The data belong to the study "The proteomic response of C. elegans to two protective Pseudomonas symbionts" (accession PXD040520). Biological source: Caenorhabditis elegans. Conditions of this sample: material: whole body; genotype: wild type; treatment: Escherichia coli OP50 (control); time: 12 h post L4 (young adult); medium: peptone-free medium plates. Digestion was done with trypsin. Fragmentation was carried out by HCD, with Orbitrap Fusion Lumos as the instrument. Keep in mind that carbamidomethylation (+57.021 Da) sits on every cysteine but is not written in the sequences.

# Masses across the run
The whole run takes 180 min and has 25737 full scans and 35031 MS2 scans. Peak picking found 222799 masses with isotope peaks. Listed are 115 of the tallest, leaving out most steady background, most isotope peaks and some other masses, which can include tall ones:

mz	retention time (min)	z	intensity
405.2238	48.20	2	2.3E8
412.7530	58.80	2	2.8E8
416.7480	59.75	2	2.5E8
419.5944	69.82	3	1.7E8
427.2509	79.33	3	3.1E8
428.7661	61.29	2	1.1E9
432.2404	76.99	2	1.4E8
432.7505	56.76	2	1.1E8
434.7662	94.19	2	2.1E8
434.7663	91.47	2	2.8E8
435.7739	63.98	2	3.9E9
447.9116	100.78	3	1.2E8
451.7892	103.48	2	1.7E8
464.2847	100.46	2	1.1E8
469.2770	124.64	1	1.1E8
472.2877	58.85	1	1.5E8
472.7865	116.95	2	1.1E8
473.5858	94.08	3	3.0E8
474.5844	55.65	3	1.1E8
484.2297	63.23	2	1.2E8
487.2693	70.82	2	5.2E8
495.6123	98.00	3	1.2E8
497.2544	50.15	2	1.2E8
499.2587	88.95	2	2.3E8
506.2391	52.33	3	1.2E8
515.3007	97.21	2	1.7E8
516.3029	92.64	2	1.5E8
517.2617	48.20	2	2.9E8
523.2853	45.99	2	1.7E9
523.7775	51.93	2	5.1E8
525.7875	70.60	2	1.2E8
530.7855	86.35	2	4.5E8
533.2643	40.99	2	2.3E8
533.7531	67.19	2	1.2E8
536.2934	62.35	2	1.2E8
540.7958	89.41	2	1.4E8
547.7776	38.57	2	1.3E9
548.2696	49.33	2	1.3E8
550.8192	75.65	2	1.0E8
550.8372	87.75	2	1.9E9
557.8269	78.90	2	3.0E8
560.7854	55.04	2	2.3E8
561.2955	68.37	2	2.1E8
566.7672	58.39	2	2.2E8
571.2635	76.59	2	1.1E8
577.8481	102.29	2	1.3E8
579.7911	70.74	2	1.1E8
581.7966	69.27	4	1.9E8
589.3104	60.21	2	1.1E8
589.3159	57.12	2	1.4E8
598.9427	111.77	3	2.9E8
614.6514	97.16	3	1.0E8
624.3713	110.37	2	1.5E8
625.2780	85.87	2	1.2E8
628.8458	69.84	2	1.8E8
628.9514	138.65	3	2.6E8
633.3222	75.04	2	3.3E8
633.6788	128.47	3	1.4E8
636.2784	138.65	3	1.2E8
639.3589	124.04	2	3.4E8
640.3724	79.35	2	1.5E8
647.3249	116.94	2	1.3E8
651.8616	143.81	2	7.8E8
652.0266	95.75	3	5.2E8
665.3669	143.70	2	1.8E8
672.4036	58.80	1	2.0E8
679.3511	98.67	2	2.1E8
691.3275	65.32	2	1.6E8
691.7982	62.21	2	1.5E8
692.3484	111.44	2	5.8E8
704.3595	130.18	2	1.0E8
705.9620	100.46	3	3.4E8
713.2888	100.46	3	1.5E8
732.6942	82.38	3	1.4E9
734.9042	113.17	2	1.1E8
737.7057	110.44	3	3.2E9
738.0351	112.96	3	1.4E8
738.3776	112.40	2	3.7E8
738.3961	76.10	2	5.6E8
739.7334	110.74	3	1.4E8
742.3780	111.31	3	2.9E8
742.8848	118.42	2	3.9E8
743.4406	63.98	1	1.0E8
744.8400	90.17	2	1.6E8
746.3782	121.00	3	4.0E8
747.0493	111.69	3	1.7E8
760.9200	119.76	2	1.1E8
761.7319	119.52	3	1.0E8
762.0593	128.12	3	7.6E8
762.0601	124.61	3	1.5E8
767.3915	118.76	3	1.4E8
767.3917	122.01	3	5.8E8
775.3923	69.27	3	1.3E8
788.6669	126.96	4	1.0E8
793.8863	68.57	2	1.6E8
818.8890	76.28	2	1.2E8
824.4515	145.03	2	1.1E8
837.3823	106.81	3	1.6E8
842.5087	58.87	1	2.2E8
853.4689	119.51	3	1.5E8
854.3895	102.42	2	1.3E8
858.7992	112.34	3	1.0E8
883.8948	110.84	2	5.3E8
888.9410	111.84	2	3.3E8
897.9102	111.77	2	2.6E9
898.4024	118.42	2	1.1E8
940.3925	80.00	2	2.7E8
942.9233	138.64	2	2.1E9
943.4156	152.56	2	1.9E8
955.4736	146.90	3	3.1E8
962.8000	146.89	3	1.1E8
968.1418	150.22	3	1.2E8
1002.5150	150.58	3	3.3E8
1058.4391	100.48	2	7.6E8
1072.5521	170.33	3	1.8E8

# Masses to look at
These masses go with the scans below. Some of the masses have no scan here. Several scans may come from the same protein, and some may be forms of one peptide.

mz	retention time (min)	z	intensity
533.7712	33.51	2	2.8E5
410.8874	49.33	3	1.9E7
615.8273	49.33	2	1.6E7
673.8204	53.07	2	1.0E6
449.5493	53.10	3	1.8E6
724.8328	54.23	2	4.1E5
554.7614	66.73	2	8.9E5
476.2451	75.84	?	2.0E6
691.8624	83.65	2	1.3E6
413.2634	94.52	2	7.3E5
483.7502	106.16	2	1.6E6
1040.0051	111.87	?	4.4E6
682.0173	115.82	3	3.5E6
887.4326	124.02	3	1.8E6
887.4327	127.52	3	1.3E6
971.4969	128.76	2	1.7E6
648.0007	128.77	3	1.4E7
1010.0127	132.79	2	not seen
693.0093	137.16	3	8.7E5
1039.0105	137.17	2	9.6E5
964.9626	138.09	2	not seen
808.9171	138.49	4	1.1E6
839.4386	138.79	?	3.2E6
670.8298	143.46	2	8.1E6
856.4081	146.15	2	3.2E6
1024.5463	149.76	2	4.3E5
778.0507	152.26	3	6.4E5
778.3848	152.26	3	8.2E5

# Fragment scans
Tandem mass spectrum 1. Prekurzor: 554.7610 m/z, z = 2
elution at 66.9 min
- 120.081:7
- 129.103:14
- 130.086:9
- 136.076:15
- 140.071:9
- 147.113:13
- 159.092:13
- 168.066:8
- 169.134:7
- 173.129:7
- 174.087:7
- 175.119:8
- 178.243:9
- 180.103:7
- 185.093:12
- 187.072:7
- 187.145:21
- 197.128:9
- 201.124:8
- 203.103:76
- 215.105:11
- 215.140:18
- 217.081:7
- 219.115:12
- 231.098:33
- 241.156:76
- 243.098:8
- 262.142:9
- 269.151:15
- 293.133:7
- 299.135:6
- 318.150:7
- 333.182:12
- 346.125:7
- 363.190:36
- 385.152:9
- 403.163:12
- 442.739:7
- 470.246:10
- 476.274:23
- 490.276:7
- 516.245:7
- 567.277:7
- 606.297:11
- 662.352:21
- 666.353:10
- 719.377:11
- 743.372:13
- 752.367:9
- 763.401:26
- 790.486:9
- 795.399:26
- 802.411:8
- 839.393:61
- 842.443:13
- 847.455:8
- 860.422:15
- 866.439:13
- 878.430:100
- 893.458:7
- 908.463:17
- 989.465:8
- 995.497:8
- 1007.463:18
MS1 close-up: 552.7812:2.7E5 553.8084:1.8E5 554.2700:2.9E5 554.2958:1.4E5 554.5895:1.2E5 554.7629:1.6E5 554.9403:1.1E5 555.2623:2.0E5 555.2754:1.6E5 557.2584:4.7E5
Matches: {"TEDTWITDK": "99%"}
Peaks accounted for:
y1-H2O: 129.103
y1-NH3: 130.086
y1: 147.113
immonium W: 159.092
a2: 203.103
b2: 231.098
y2: 262.142
b3: 346.125
y3: 363.190
internal-DTW-H2O: 385.152
internal-DTW: 403.163
y4: 476.274
internal-DTWI: 516.245
y5: 662.352
y6: 763.401
y7-H2O: 860.422
y7: 878.430
y8-H2O: 989.465
y8: 1007.463

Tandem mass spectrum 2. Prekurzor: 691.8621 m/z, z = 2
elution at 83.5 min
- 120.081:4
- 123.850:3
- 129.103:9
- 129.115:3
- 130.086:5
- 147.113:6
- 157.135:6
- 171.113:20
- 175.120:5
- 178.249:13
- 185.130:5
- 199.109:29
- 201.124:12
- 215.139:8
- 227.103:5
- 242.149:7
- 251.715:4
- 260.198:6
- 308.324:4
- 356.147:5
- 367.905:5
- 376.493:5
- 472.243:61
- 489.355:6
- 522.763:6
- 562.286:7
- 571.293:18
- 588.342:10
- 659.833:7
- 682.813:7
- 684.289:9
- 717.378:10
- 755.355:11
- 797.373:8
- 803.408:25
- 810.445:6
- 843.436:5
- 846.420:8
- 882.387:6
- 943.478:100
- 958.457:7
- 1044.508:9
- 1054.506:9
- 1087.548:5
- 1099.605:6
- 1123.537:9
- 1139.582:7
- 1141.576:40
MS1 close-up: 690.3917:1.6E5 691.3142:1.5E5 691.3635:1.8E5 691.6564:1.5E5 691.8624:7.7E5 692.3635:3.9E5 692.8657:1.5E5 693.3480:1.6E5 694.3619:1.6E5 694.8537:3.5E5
Matches: {"AGLPTPEEAEQIK": "99%"}
Peaks accounted for:
y1-H2O: 129.103
y1-NH3: 130.086
y1: 147.113
internal-GL: 171.113
internal-PT: 199.109
internal-PE: 227.103
b3: 242.149
y2: 260.198
internal-PEE: 356.147
y8++: 472.243
y9++: 522.763
y10-H2O++: 562.286
y10++: 571.293
y5: 588.342
internal-PEEAEQ: 684.289
y6: 717.378
y7: 846.420
y8: 943.478
y9: 1044.508
b11: 1123.537
y10: 1141.576

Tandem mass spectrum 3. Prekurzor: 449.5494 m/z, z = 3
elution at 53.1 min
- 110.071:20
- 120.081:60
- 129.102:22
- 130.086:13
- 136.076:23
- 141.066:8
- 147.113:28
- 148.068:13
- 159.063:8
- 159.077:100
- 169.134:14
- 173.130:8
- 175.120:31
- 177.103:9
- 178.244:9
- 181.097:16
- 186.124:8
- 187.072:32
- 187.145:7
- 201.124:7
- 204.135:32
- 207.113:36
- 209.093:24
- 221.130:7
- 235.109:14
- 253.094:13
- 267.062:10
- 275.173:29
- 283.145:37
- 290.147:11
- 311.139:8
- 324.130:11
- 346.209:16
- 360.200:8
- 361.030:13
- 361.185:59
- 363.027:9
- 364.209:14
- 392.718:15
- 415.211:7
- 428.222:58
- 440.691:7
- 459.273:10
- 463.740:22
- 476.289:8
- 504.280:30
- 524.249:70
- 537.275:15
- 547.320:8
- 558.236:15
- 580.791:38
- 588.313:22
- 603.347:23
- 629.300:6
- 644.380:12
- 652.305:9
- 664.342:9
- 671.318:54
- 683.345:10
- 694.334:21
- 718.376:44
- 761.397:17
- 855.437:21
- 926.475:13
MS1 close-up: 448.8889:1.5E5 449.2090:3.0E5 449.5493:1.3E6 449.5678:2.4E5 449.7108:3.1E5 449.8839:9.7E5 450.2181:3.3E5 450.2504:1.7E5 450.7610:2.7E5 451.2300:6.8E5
Matches: {"DASFAHDVGTAAGK": "99%"}
Peaks accounted for:
immonium H: 110.071
immonium F: 120.081
y1-H2O: 129.102
y1-NH3: 130.086
y1: 147.113
a2: 159.077
y2-H2O: 186.124
b2: 187.072
y2: 204.135
internal-SF-CO: 207.113
internal-SF: 235.109
internal-HD: 253.094
y3: 275.173
internal-AHD: 324.130
y4: 346.209
y9++: 428.222
y10++: 463.740
y6: 504.280
y11++: 537.275
y12++: 580.791
y7: 603.347
y8: 718.376
y9: 855.437
y10: 926.475

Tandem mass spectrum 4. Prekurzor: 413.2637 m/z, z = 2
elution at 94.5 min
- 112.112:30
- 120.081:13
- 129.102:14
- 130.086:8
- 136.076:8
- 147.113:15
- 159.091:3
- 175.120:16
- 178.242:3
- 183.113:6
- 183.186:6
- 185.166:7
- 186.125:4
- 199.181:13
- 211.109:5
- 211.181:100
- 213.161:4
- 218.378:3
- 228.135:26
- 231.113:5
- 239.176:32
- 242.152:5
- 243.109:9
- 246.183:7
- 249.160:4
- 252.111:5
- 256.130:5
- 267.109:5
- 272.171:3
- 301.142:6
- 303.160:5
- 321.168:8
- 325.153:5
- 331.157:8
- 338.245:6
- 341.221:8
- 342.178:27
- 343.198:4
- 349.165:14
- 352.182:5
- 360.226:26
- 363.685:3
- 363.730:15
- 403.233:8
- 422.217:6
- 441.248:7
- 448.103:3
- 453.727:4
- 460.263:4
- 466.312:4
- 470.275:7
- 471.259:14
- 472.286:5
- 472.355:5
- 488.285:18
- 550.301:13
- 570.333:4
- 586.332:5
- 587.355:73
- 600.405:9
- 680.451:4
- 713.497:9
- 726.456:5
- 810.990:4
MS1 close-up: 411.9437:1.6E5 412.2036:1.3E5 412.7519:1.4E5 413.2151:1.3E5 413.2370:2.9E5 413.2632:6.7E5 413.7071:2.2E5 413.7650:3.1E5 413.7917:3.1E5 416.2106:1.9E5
Matches: unassigned

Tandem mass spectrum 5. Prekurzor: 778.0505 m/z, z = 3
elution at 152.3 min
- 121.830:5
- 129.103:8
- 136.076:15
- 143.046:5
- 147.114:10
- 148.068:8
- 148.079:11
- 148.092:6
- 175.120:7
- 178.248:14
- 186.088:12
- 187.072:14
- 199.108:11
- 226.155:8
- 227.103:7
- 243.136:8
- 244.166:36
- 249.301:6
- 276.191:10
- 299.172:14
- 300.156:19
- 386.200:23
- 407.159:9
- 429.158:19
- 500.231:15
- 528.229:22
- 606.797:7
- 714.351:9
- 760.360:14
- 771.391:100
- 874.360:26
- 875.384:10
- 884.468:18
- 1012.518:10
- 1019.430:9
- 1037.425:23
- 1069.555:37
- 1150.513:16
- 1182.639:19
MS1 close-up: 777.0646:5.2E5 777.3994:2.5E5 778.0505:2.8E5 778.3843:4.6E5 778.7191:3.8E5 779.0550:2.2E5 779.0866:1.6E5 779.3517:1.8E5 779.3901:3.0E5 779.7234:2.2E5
Matches: {"DAIEMANEYLIGQLPESDVPK": "99%"}
Peaks accounted for:
y1-H2O: 129.103
immonium Y: 136.076
y1: 147.114
internal-AN: 186.088
b2: 187.072
internal-PE-CO: 199.108
y2-H2O: 226.155
internal-PE: 227.103
internal-IE: 243.136
y2: 244.166
internal-IGQ: 299.172
b3: 300.156
y7++: 386.200
internal-NEY: 407.159
internal-PESDV: 528.229
y7: 771.391
b8: 874.360
y8: 884.468
b9: 1037.425
y10: 1069.555
b10: 1150.513
y11: 1182.639

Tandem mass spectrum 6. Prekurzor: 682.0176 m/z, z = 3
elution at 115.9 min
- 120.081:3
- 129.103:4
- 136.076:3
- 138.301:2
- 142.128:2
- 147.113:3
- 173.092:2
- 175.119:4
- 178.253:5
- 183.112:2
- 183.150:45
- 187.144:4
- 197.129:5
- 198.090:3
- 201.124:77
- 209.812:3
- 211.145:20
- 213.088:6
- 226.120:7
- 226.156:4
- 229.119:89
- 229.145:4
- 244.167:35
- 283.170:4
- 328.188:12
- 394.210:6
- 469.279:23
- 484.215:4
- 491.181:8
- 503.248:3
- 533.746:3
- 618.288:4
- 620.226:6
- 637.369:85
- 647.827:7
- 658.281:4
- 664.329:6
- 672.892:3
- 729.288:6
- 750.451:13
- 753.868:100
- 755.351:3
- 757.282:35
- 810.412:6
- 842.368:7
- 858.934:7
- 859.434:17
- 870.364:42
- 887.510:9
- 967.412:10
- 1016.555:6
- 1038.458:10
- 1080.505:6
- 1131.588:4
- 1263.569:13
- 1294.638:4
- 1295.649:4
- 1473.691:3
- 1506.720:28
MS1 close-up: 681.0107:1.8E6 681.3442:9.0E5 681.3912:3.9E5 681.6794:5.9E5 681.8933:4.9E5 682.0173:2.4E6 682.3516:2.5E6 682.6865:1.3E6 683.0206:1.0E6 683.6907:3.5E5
Matches: {"DLVPIPDYDEHIPAPQPK": "99%"}
Peaks accounted for:
y1-H2O: 129.103
immonium Y: 136.076
y1: 147.113
internal-PI-CO: 183.150
internal-VP: 197.129
a2: 201.124
internal-PI: 211.145
internal-PD: 213.088
internal-PQ: 226.120
y2-H2O: 226.156
b2: 229.119
y2: 244.167
b3: 328.188
internal-PAPQ: 394.210
y4: 469.279
internal-PDYD: 491.181
internal-PDYDE: 620.226
y6: 637.369
y11++: 647.827
y7: 750.451
y13++: 753.868
internal-PDYDEH: 757.282
y14++: 810.412
y15++: 858.934
y8: 887.510
y9: 1016.555
y10: 1131.588
y11: 1294.638
y11 iso1: 1295.649
y13: 1506.720

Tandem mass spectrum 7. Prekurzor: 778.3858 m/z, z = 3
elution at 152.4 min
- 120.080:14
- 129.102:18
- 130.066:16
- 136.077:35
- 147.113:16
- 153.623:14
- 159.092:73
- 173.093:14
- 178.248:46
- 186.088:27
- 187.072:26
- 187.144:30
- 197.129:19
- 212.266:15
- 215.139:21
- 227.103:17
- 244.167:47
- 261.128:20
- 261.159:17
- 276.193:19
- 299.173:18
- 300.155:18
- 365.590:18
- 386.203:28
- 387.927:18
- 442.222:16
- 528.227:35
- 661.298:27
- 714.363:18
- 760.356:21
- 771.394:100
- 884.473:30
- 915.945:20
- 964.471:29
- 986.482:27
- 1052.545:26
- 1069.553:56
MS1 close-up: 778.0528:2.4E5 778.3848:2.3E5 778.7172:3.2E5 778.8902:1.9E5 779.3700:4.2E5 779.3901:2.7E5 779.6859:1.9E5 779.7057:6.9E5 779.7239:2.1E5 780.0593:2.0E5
Matches: {"DAIEMANEYLIGQLPESDVPK picked at isotope +1": "90%"}
Peaks accounted for:
y1-H2O: 129.102
immonium Y: 136.077
y1: 147.113
b2: 187.072
y2: 244.167
internal-IGQ: 299.173
b3: 300.155
y7++: 386.203
internal-PESDV: 528.227
y7: 771.394
y8: 884.473
y10: 1069.553

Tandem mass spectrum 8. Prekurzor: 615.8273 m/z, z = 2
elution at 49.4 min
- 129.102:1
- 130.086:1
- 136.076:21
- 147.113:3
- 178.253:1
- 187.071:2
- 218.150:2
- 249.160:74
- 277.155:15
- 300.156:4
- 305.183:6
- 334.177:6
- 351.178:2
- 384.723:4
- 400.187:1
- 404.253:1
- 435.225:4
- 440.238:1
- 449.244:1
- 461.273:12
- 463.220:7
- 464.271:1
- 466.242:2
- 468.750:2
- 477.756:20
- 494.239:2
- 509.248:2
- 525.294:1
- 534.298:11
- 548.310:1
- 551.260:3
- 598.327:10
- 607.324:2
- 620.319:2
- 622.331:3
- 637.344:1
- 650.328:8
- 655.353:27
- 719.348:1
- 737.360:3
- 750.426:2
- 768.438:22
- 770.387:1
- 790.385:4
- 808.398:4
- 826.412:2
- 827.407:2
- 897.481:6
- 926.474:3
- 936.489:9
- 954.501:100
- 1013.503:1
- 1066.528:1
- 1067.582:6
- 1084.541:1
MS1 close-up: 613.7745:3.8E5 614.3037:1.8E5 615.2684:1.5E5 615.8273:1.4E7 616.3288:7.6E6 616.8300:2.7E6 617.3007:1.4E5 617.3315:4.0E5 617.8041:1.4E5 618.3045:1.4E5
Matches: {"YIGEIGHGVSAK": "99%"}
Peaks accounted for:
y1-H2O: 129.102
y1-NH3: 130.086
immonium Y: 136.076
y1: 147.113
internal-GE: 187.071
y2: 218.150
a2: 249.160
b2: 277.155
internal-IGE: 300.156
y3: 305.183
b3: 334.177
internal-GHGV: 351.178
y8++: 384.723
y4: 404.253
a4: 435.225
y9-H2O++: 440.238
y9++: 449.244
y5: 461.273
b4: 463.220
y10-H2O++: 468.750
y10++: 477.756
y11-H2O++: 525.294
y11++: 534.298
y6: 598.327
y7-H2O: 637.344
y7: 655.353
y8-H2O: 750.426
y8: 768.438
b7: 770.387
b8: 827.407
y9: 897.481
b9: 926.474
y10-H2O: 936.489
y10: 954.501
b10: 1013.503
b11-H2O: 1066.528
y11: 1067.582
b11: 1084.541

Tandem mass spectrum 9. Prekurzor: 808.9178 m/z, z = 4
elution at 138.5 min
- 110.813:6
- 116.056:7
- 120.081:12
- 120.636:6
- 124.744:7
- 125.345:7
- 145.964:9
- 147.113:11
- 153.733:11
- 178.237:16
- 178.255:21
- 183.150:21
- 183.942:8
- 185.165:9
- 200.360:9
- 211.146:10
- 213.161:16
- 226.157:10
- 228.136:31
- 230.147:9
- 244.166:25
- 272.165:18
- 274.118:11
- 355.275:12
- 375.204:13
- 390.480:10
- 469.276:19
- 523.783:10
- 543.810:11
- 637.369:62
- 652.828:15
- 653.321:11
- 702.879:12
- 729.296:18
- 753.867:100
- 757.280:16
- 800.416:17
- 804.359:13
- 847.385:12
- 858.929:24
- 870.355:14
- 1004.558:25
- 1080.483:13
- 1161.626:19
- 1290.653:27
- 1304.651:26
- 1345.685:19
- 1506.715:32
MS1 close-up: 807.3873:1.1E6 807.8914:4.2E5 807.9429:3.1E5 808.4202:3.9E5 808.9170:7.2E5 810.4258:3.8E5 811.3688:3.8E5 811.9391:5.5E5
Relative to scan 6, the neutral mass is about 1188.61 Da heavier. The peaks in common include that scan's y1, y2, y4, y6, y13, y13++ and y15++.
Matches: {"INFVEDEITKDLVPIPDYDEHIPAPQPK": "90%"}
Peaks accounted for:
immonium F: 120.081
y1: 147.113
internal-PI-CO: 183.150
internal-LV-CO: 185.165
internal-PI: 211.146
internal-LV: 213.161
y2-H2O: 226.157
b2: 228.136
y2: 244.166
b3: 375.204
y4: 469.276
y6: 637.369
b11++: 652.828
y13++: 753.867
internal-PDYDEH: 757.280
b7: 847.385
y15++: 858.929
b11: 1304.651
y13: 1506.715

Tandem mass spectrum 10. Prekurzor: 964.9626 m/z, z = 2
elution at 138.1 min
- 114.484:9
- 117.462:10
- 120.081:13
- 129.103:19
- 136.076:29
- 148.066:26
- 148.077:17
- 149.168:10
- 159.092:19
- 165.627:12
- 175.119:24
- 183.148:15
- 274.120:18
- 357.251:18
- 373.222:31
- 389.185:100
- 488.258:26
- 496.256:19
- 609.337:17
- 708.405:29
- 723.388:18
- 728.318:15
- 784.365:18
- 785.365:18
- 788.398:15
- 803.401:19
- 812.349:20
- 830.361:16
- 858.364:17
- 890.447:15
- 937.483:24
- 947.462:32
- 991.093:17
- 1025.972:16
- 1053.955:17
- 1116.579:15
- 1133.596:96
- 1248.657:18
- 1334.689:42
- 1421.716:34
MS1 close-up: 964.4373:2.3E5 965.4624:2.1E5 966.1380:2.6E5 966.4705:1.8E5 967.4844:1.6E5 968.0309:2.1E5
Matches: {"FSSWSSNPVNDVLSAYR": "99%"}
Peaks accounted for:
immonium F: 120.081
immonium Y: 136.076
immonium W: 159.092
y1: 175.119
y4: 496.256
y5: 609.337
y6: 708.405
y8: 937.483
y10-NH3: 1116.579
y10: 1133.596
y12: 1334.689
y13: 1421.716

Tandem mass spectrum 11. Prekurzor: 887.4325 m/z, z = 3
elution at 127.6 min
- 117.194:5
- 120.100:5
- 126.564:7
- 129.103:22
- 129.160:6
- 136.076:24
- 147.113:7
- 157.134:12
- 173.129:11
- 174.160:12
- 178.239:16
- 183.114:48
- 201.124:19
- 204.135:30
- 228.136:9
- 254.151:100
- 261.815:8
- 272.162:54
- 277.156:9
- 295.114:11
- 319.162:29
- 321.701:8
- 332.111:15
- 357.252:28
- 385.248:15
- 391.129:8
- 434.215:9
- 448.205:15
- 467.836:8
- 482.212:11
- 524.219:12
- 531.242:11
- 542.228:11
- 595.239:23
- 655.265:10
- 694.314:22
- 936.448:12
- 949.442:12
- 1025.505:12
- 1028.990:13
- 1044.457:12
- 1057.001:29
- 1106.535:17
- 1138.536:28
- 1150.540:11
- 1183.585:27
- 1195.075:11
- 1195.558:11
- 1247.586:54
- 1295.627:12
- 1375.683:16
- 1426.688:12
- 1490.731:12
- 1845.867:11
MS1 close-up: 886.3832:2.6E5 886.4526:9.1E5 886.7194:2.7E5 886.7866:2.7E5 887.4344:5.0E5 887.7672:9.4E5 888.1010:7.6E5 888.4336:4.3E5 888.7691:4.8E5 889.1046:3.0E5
Matches: {"LSAIYGGTYMLDKPVDEIVM[Oxidation]EN[Deamidated]GK": "99%"}
Peaks accounted for:
y1-H2O: 129.103
immonium Y: 136.076
y1: 147.113
a2: 173.129
b2-H2O: 183.114
b2: 201.124
y2: 204.135
b3-H2O: 254.151
b3: 272.162
internal-IY: 277.156
internal-YM: 295.114
y3: 319.162
a4: 357.252
b4: 385.248
y4: 448.205
y5-CH4SO: 531.242
y5: 595.239
y6: 694.314
y8: 936.448
y16++: 949.442
y19++: 1057.001
y20-CH4SO++: 1106.535
y20++: 1138.536
y10: 1150.540
y11-CH4SO: 1183.585
y21++: 1195.075
y11: 1247.586
y12: 1375.683
y13: 1490.731

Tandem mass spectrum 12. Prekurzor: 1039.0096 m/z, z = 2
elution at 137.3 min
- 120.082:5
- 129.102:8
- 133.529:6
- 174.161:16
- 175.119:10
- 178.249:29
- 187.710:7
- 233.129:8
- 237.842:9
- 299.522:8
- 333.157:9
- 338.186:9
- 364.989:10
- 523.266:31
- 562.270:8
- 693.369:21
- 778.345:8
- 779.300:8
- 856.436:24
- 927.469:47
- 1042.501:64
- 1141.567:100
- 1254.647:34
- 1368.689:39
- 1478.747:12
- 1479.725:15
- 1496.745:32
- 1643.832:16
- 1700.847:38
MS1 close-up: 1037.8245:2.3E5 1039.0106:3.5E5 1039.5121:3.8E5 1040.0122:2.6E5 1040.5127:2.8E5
Matches: {"FTQGFQNIVDAYGIANYR": "99%"}
Peaks accounted for:
immonium F: 120.082
y1: 175.119
internal-QGF: 333.157
y2: 338.186
y4: 523.266
y6: 693.369
y7: 856.436
y8: 927.469
y9: 1042.501
y10: 1141.567
y11: 1254.647
y12: 1368.689
y13-H2O: 1478.747
y13-NH3: 1479.725
y13: 1496.745
y14: 1643.832
y15: 1700.847

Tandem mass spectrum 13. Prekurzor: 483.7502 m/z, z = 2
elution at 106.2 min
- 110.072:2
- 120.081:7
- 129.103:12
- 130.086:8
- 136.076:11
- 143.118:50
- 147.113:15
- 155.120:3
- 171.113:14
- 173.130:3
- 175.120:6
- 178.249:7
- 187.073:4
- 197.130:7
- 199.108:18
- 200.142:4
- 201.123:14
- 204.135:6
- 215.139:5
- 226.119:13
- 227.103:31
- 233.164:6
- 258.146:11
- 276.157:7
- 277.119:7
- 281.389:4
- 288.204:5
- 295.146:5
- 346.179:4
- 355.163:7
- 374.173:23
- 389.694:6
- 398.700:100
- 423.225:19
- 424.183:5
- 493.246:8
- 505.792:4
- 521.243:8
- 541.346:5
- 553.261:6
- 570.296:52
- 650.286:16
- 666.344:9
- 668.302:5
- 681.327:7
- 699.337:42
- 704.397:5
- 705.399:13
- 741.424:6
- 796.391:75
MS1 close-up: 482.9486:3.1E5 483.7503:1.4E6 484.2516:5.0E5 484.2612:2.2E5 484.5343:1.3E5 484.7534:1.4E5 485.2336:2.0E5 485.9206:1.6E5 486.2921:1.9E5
Matches: {"GLPEFFEK": "99%"}
Peaks accounted for:
immonium F: 120.081
y1-H2O: 129.103
y1-NH3: 130.086
a2: 143.118
y1: 147.113
b2: 171.113
internal-PE-CO: 199.108
internal-PE: 227.103
y2-H2O: 258.146
y2: 276.157
internal-EF: 277.119
internal-FF: 295.146
internal-PEF: 374.173
y6-H2O++: 389.694
y6++: 398.700
y3: 423.225
internal-PEFF: 521.243
y4: 570.296
internal-PEFFE: 650.286
y5-H2O: 681.327
y5: 699.337
y6: 796.391

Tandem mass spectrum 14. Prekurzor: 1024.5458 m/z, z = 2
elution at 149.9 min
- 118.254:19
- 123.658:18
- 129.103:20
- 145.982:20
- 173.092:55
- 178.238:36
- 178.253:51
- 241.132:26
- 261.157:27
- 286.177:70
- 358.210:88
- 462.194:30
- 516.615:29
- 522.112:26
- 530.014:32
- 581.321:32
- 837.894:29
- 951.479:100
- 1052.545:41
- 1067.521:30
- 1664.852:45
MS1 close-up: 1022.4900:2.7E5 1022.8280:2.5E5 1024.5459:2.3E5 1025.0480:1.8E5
Matches: {"TALVN[Deamidated]GVQVLTPWYFPNK": "65%"}
Peaks accounted for:
y1-H2O: 129.103
b2: 173.092
y2: 261.157
b3: 286.177
y3: 358.210
y7: 951.479

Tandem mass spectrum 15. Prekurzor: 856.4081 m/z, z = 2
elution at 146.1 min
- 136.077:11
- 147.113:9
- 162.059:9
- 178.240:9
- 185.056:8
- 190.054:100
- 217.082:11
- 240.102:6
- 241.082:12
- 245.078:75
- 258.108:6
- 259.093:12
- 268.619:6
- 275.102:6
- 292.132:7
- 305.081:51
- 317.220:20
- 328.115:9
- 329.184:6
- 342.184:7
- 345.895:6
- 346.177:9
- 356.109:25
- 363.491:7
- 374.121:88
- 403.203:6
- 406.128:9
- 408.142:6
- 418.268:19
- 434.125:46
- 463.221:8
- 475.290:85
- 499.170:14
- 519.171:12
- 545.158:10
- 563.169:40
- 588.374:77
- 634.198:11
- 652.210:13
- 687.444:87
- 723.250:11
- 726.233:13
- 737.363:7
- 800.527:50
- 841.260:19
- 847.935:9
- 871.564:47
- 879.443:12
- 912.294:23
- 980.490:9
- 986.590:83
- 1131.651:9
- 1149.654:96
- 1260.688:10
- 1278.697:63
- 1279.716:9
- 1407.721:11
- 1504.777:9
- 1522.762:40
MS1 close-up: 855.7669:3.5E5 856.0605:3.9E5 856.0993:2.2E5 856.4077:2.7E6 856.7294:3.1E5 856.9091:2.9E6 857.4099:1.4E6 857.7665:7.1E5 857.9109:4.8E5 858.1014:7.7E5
Matches: {"[Acetyl]-M[Oxidation]DEEYDAIVLGTGLK": "99%"}
Peaks accounted for:
immonium Y: 136.077
y1: 147.113
a1: 162.059
b1: 190.054
internal-DE-CO: 217.082
b2-CH4SO: 241.082
internal-DE: 245.078
internal-EE: 259.093
b2: 305.081
y3: 317.220
internal-LGTG: 329.184
internal-DEE-H2O: 356.109
internal-DEE: 374.121
a3: 406.128
internal-EYD: 408.142
y4: 418.268
b3: 434.125
internal-YDAI: 463.221
y5: 475.290
b4-CH4SO: 499.170
b4-H2O: 545.158
b4: 563.169
y6: 588.374
y7: 687.444
b5: 726.233
y8: 800.527
b6: 841.260
y9: 871.564
b7: 912.294
y10: 986.590
y11-H2O: 1131.651
y11: 1149.654
y12-H2O: 1260.688
y12: 1278.697
y14: 1522.762

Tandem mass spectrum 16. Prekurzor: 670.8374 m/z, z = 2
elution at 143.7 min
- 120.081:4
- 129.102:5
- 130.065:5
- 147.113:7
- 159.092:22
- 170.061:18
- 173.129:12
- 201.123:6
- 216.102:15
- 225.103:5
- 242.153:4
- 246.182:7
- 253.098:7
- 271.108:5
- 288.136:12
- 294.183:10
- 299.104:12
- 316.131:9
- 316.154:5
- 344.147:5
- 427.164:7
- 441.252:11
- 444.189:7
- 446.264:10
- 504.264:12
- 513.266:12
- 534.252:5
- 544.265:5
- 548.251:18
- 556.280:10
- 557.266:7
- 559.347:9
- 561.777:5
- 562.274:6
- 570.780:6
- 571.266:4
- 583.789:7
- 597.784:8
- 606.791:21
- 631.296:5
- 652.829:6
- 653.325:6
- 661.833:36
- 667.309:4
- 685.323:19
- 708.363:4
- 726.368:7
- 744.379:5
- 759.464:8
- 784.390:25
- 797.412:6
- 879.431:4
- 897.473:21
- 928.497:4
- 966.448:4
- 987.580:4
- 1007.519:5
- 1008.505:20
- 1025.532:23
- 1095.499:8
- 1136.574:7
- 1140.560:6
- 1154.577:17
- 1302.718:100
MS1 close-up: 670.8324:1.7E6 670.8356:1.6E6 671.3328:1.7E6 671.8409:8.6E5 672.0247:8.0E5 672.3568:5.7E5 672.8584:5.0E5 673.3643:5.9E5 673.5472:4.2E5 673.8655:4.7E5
Matches: {"SLDLDSIIAEVK, carrying a potassium ion in place of a proton (+37.956 Da) at an undetermined site": "90%"}
Peaks accounted for:
y1-H2O: 129.102
y1: 147.113
a2: 173.129
b2: 201.123
y2: 246.182
b3: 316.154
internal-DLD: 344.147
y9-H2O++: 504.264
y9++: 513.266
b5: 544.265
y10-H2O++: 561.777
y10-NH3++: 562.274
y10++: 570.780
b6: 631.296
precursor-H2O++: 661.833
b7-H2O: 726.368
b7: 744.379
y7: 797.412
b9: 928.497
y9-H2O: 1007.519
y9-NH3: 1008.505
y9: 1025.532
b10: 1095.499
y10: 1140.560

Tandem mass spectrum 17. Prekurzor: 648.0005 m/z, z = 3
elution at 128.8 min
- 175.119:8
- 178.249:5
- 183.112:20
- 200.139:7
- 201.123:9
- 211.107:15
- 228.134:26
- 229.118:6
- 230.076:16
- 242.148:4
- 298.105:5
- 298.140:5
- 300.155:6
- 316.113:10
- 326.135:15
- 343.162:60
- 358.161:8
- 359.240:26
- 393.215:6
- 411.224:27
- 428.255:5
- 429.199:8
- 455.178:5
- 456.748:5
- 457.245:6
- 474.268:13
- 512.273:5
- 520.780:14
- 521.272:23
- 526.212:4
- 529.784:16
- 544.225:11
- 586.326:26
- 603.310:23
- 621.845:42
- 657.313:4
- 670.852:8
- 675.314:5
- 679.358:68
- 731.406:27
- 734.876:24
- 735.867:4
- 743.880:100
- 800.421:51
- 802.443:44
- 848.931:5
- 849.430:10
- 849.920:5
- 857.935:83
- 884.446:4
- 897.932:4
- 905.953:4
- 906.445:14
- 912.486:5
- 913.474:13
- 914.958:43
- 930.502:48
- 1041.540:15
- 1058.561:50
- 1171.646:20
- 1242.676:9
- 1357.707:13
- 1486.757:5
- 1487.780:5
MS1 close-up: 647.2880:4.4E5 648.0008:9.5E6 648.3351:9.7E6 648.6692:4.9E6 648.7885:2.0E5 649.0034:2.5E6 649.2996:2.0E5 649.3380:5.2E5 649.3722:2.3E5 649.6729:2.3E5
Matches: {"LNDLEDALQQAKEDLAR": "99%"}
Peaks accounted for:
y1: 175.119
a2: 200.139
internal-DL-CO: 201.123
b2-NH3: 211.107
b2: 228.134
internal-DL: 229.118
internal-ND: 230.076
internal-EDA-H2O: 298.105
internal-DAL: 300.155
internal-EDA: 316.113
b3-NH3: 326.135
b3: 343.162
internal-DLE: 358.161
y3: 359.240
y7-NH3++: 393.215
internal-LEDA: 429.199
y8-H2O++: 456.748
y4-NH3: 457.245
y4: 474.268
y9-H2O++: 520.780
y9-NH3++: 521.272
y9++: 529.784
y10++: 586.326
y5: 603.310
y11++: 621.845
y12++: 679.358
y6: 731.406
b13++: 734.876
y13++: 743.880
y14++: 800.421
y7: 802.443
b15++: 848.931
y15-NH3++: 849.430
y15++: 857.935
y16-H2O++: 905.953
y16-NH3++: 906.445
y8-H2O: 912.486
y8-NH3: 913.474
y16++: 914.958
y8: 930.502
y9-NH3: 1041.540
y9: 1058.561
y10: 1171.646
y11: 1242.676
y12: 1357.707
y13: 1486.757

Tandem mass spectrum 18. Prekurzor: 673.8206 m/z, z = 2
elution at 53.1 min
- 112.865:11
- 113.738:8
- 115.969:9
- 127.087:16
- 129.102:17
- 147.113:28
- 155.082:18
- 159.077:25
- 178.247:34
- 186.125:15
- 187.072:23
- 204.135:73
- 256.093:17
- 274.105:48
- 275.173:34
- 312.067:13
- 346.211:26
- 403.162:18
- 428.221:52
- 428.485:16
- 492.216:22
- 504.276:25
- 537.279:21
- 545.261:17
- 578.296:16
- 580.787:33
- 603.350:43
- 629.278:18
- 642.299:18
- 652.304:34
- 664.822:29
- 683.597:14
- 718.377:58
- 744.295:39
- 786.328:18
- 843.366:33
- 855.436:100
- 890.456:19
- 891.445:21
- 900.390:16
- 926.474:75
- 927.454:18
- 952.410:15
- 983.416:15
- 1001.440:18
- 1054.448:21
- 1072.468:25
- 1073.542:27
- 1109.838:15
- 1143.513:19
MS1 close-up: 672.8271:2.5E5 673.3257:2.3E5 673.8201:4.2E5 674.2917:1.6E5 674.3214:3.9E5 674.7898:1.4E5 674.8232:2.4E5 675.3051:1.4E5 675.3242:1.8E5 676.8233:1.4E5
Same neutral mass as scan 3, in a different charge state and at about the same time. The peaks in common include that scan's y6, y7, y8, y9, y9++, y10, y11++ and y12++.
Matches: {"DASFAHDVGTAAGK": "99%"}
Peaks accounted for:
y1-H2O: 129.102
y1: 147.113
a2: 159.077
y2-H2O: 186.125
b2: 187.072
y2: 204.135
b3-H2O: 256.093
b3: 274.105
y3: 275.173
y4: 346.211
b4-H2O: 403.162
y9++: 428.221
b5: 492.216
y6: 504.276
y11++: 537.279
y12++: 580.787
y7: 603.350
b6: 629.278
precursor-H2O++: 664.822
y8: 718.377
b7: 744.295
b8: 843.366
y9: 855.436
b9: 900.390
y10: 926.474
b10-H2O: 983.416
b10: 1001.440
b11: 1072.468
y11: 1073.542
b12: 1143.513

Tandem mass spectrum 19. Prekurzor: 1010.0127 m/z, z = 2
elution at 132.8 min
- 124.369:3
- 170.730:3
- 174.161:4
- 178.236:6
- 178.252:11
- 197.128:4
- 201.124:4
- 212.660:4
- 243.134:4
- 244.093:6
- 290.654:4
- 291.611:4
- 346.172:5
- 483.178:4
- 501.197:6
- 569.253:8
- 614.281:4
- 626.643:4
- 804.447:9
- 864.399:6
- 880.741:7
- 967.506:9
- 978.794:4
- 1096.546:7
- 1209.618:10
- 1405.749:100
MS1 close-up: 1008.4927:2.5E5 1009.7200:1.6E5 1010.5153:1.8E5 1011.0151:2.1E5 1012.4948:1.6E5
Matches: {"GAENEIPVLEYPLQQYR": "90%"}
Peaks accounted for:
internal-PV: 197.128
internal-EI: 243.134
internal-EN: 244.093
b5: 501.197
b6: 614.281
y6: 804.447
y7: 967.506
y8: 1096.546
y9: 1209.618
y11: 1405.749

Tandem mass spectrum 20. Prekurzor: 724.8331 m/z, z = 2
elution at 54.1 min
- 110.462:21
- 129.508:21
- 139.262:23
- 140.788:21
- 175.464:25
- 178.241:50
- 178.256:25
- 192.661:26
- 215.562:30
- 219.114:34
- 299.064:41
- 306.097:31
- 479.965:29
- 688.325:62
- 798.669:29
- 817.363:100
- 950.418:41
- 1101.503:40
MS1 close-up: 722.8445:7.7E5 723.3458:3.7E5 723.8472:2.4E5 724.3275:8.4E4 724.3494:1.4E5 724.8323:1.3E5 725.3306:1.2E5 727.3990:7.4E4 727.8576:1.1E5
Matches: {"FAEANVEAGQCPR": "90%"}
Peaks accounted for:
b2: 219.114
y6: 688.325
y7: 817.363
y10: 1101.503

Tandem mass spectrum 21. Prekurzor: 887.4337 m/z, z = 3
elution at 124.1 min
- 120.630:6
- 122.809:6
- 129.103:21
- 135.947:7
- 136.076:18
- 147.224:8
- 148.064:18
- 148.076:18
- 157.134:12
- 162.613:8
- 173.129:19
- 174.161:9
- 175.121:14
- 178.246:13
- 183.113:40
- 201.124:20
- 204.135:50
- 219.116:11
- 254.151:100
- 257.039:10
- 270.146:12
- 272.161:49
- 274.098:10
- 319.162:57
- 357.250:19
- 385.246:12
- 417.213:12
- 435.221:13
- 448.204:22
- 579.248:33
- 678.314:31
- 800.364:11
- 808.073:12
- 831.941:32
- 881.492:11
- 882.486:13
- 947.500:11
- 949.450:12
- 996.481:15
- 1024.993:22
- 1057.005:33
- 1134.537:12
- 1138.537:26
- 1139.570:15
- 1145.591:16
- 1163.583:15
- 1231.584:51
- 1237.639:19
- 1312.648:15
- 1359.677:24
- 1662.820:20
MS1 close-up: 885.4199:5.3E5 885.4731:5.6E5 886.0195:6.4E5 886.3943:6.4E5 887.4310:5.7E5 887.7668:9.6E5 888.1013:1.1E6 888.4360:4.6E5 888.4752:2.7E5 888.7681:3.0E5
Same precursor as scan 11, but 3 min earlier. A modification may sit on another residue here, which would move the fragments between the two sites. Recurring here: scan 11's b3, b4, y2, y3, y4, y16++, y19++ and y20++.
Matches: {"LSAIYGGTYM[Oxidation]LDKPVDEIVMEN[Deamidated]GK": "99%"}
Peaks accounted for:
y1-H2O: 129.103
immonium Y: 136.076
a2: 173.129
b2-H2O: 183.113
b2: 201.124
y2: 204.135
b3-H2O: 254.151
b3: 272.161
y3: 319.162
a4: 357.250
b4: 385.246
y4: 448.204
y5: 579.248
y6: 678.314
y16++: 949.450
y19-CH4SO++: 1024.993
y19++: 1057.005
y10: 1134.537
y20++: 1138.537
y11: 1231.584
y12: 1359.677

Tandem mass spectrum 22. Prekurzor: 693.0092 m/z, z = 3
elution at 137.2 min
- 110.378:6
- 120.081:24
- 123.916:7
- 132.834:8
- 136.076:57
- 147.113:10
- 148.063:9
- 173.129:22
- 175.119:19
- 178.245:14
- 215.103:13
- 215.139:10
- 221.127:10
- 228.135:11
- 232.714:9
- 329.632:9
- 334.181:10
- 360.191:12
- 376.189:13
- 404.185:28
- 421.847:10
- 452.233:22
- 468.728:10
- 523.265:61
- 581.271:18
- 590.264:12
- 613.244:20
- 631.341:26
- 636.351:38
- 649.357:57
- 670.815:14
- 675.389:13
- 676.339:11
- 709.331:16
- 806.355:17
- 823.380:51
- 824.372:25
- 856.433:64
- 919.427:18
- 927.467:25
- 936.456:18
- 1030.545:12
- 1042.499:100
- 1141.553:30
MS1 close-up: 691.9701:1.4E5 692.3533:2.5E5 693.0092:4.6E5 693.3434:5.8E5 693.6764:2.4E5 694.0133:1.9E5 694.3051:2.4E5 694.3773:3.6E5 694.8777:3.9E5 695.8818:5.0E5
Same neutral mass as scan 12, at another charge and at about the same time. Shared peaks include that scan's y1, y4, y7, y8, y9 and y10.
Matches: {"FTQGFQNIVDAYGIANYR": "99%"}
Peaks accounted for:
immonium F: 120.081
immonium Y: 136.076
y1: 175.119
internal-VD: 215.103
a2: 221.127
internal-NI: 228.135
y3: 452.233
y4: 523.265
b5: 581.271
y5: 636.351
y6-NH3: 676.339
b6: 709.331
b7-NH3: 806.355
b7: 823.380
y7: 856.433
b8-NH3: 919.427
y8: 927.467
b8: 936.456
y9: 1042.499
y10: 1141.553

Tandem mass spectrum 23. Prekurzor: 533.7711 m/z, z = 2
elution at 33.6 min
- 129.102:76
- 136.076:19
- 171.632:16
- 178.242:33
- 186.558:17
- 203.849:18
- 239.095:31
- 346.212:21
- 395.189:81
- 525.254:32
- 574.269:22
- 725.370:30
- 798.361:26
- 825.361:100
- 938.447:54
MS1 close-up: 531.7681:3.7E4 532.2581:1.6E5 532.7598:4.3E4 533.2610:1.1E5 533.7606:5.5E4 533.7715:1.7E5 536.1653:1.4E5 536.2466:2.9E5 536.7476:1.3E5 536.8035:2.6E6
Matches: {"KICDGFQAK": "99%"}
Peaks accounted for:
y1-H2O: 129.102
y3: 346.212
precursor-NH3++: 525.254
b5: 574.269
y7: 825.361
y8: 938.447

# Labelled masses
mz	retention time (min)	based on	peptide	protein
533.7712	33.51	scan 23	KICDGFQAK	vha-6
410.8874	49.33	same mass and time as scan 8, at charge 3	YIGEIGHGVSAK	rpl-32
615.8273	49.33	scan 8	YIGEIGHGVSAK	rpl-32
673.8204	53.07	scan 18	DASFAHDVGTAAGK	vha-6
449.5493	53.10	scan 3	DASFAHDVGTAAGK	vha-6
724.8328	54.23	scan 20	FAEANVEAGQCPR	Transmembrane protein (Q19393)
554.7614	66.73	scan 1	TEDTWITDK	IgGFc-binding protein-like (G5EDT4)
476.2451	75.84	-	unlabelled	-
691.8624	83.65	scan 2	AGLPTPEEAEQIK	2O16
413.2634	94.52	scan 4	unlabelled	-
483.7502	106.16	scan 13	GLPEFFEK	fard-1
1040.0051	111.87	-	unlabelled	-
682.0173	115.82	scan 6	DLVPIPDYDEHIPAPQPK	vha-6
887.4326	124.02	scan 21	LSAIYGGTYM[Oxidation]LDKPVDEIVMEN[Deamidated]GK	gdi-1
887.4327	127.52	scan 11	LSAIYGGTYMLDKPVDEIVM[Oxidation]EN[Deamidated]GK	gdi-1
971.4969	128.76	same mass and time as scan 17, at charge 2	LNDLEDALQQAKEDLAR	KRT1 of Homo sapiens (or a close relative), a contaminant
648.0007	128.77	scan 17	LNDLEDALQQAKEDLAR	KRT1 of Homo sapiens (or a close relative), a contaminant
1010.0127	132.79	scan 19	GAENEIPVLEYPLQQYR	acox-3
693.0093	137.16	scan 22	FTQGFQNIVDAYGIANYR	vha-6
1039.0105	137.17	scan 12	FTQGFQNIVDAYGIANYR	vha-6
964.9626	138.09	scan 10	FSSWSSNPVNDVLSAYR	acox-3
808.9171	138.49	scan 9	INFVEDEITKDLVPIPDYDEHIPAPQPK	vha-6
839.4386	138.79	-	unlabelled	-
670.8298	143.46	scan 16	SLDLDSIIAEVK with a potassium ion in place of a proton (+37.956 Da); the site is not settled	KRT1 of Homo sapiens (or a close relative), a contaminant
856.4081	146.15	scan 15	[Acetyl]-M[Oxidation]DEEYDAIVLGTGLK	gdi-1
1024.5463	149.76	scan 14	TALVN[Deamidated]GVQVLTPWYFPNK (uncertain)	IgGFc-binding protein-like (G5EDT4), if the peptide is right
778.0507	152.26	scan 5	DAIEMANEYLIGQLPESDVPK	cytb-5.2
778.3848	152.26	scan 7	DAIEMANEYLIGQLPESDVPK picked at isotope +1	cytb-5.2

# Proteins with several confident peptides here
- Scans 3, 6, 9, 12, 18, 22 and 23: 5 peptides of V-type proton ATPase 116 kDa subunit a 3 (vha-6, G5EGP4). These scans cover residues 65-92, 246-254, 381-398 and 648-661 of its 865 residues.
- Scans 10 and 19: 2 peptides of Acyl-coenzyme A oxidase acox-3 (acox-3, Q20992). These scans cover residues 321-337 and 474-490 of its 667 residues.
- Scans 11, 15 and 21: 2 peptides of Rab GDP dissociation inhibitor (gdi-1, Q2V4S2). These scans cover residues 1-15 and 242-265 of its 459 residues.
- Scans 16 and 17: 2 peptides of Keratin, type II cytoskeletal 1 (KRT1, P04264, Homo sapiens), a common contaminant. These scans cover residues 344-355 and 444-460 of its 644 residues.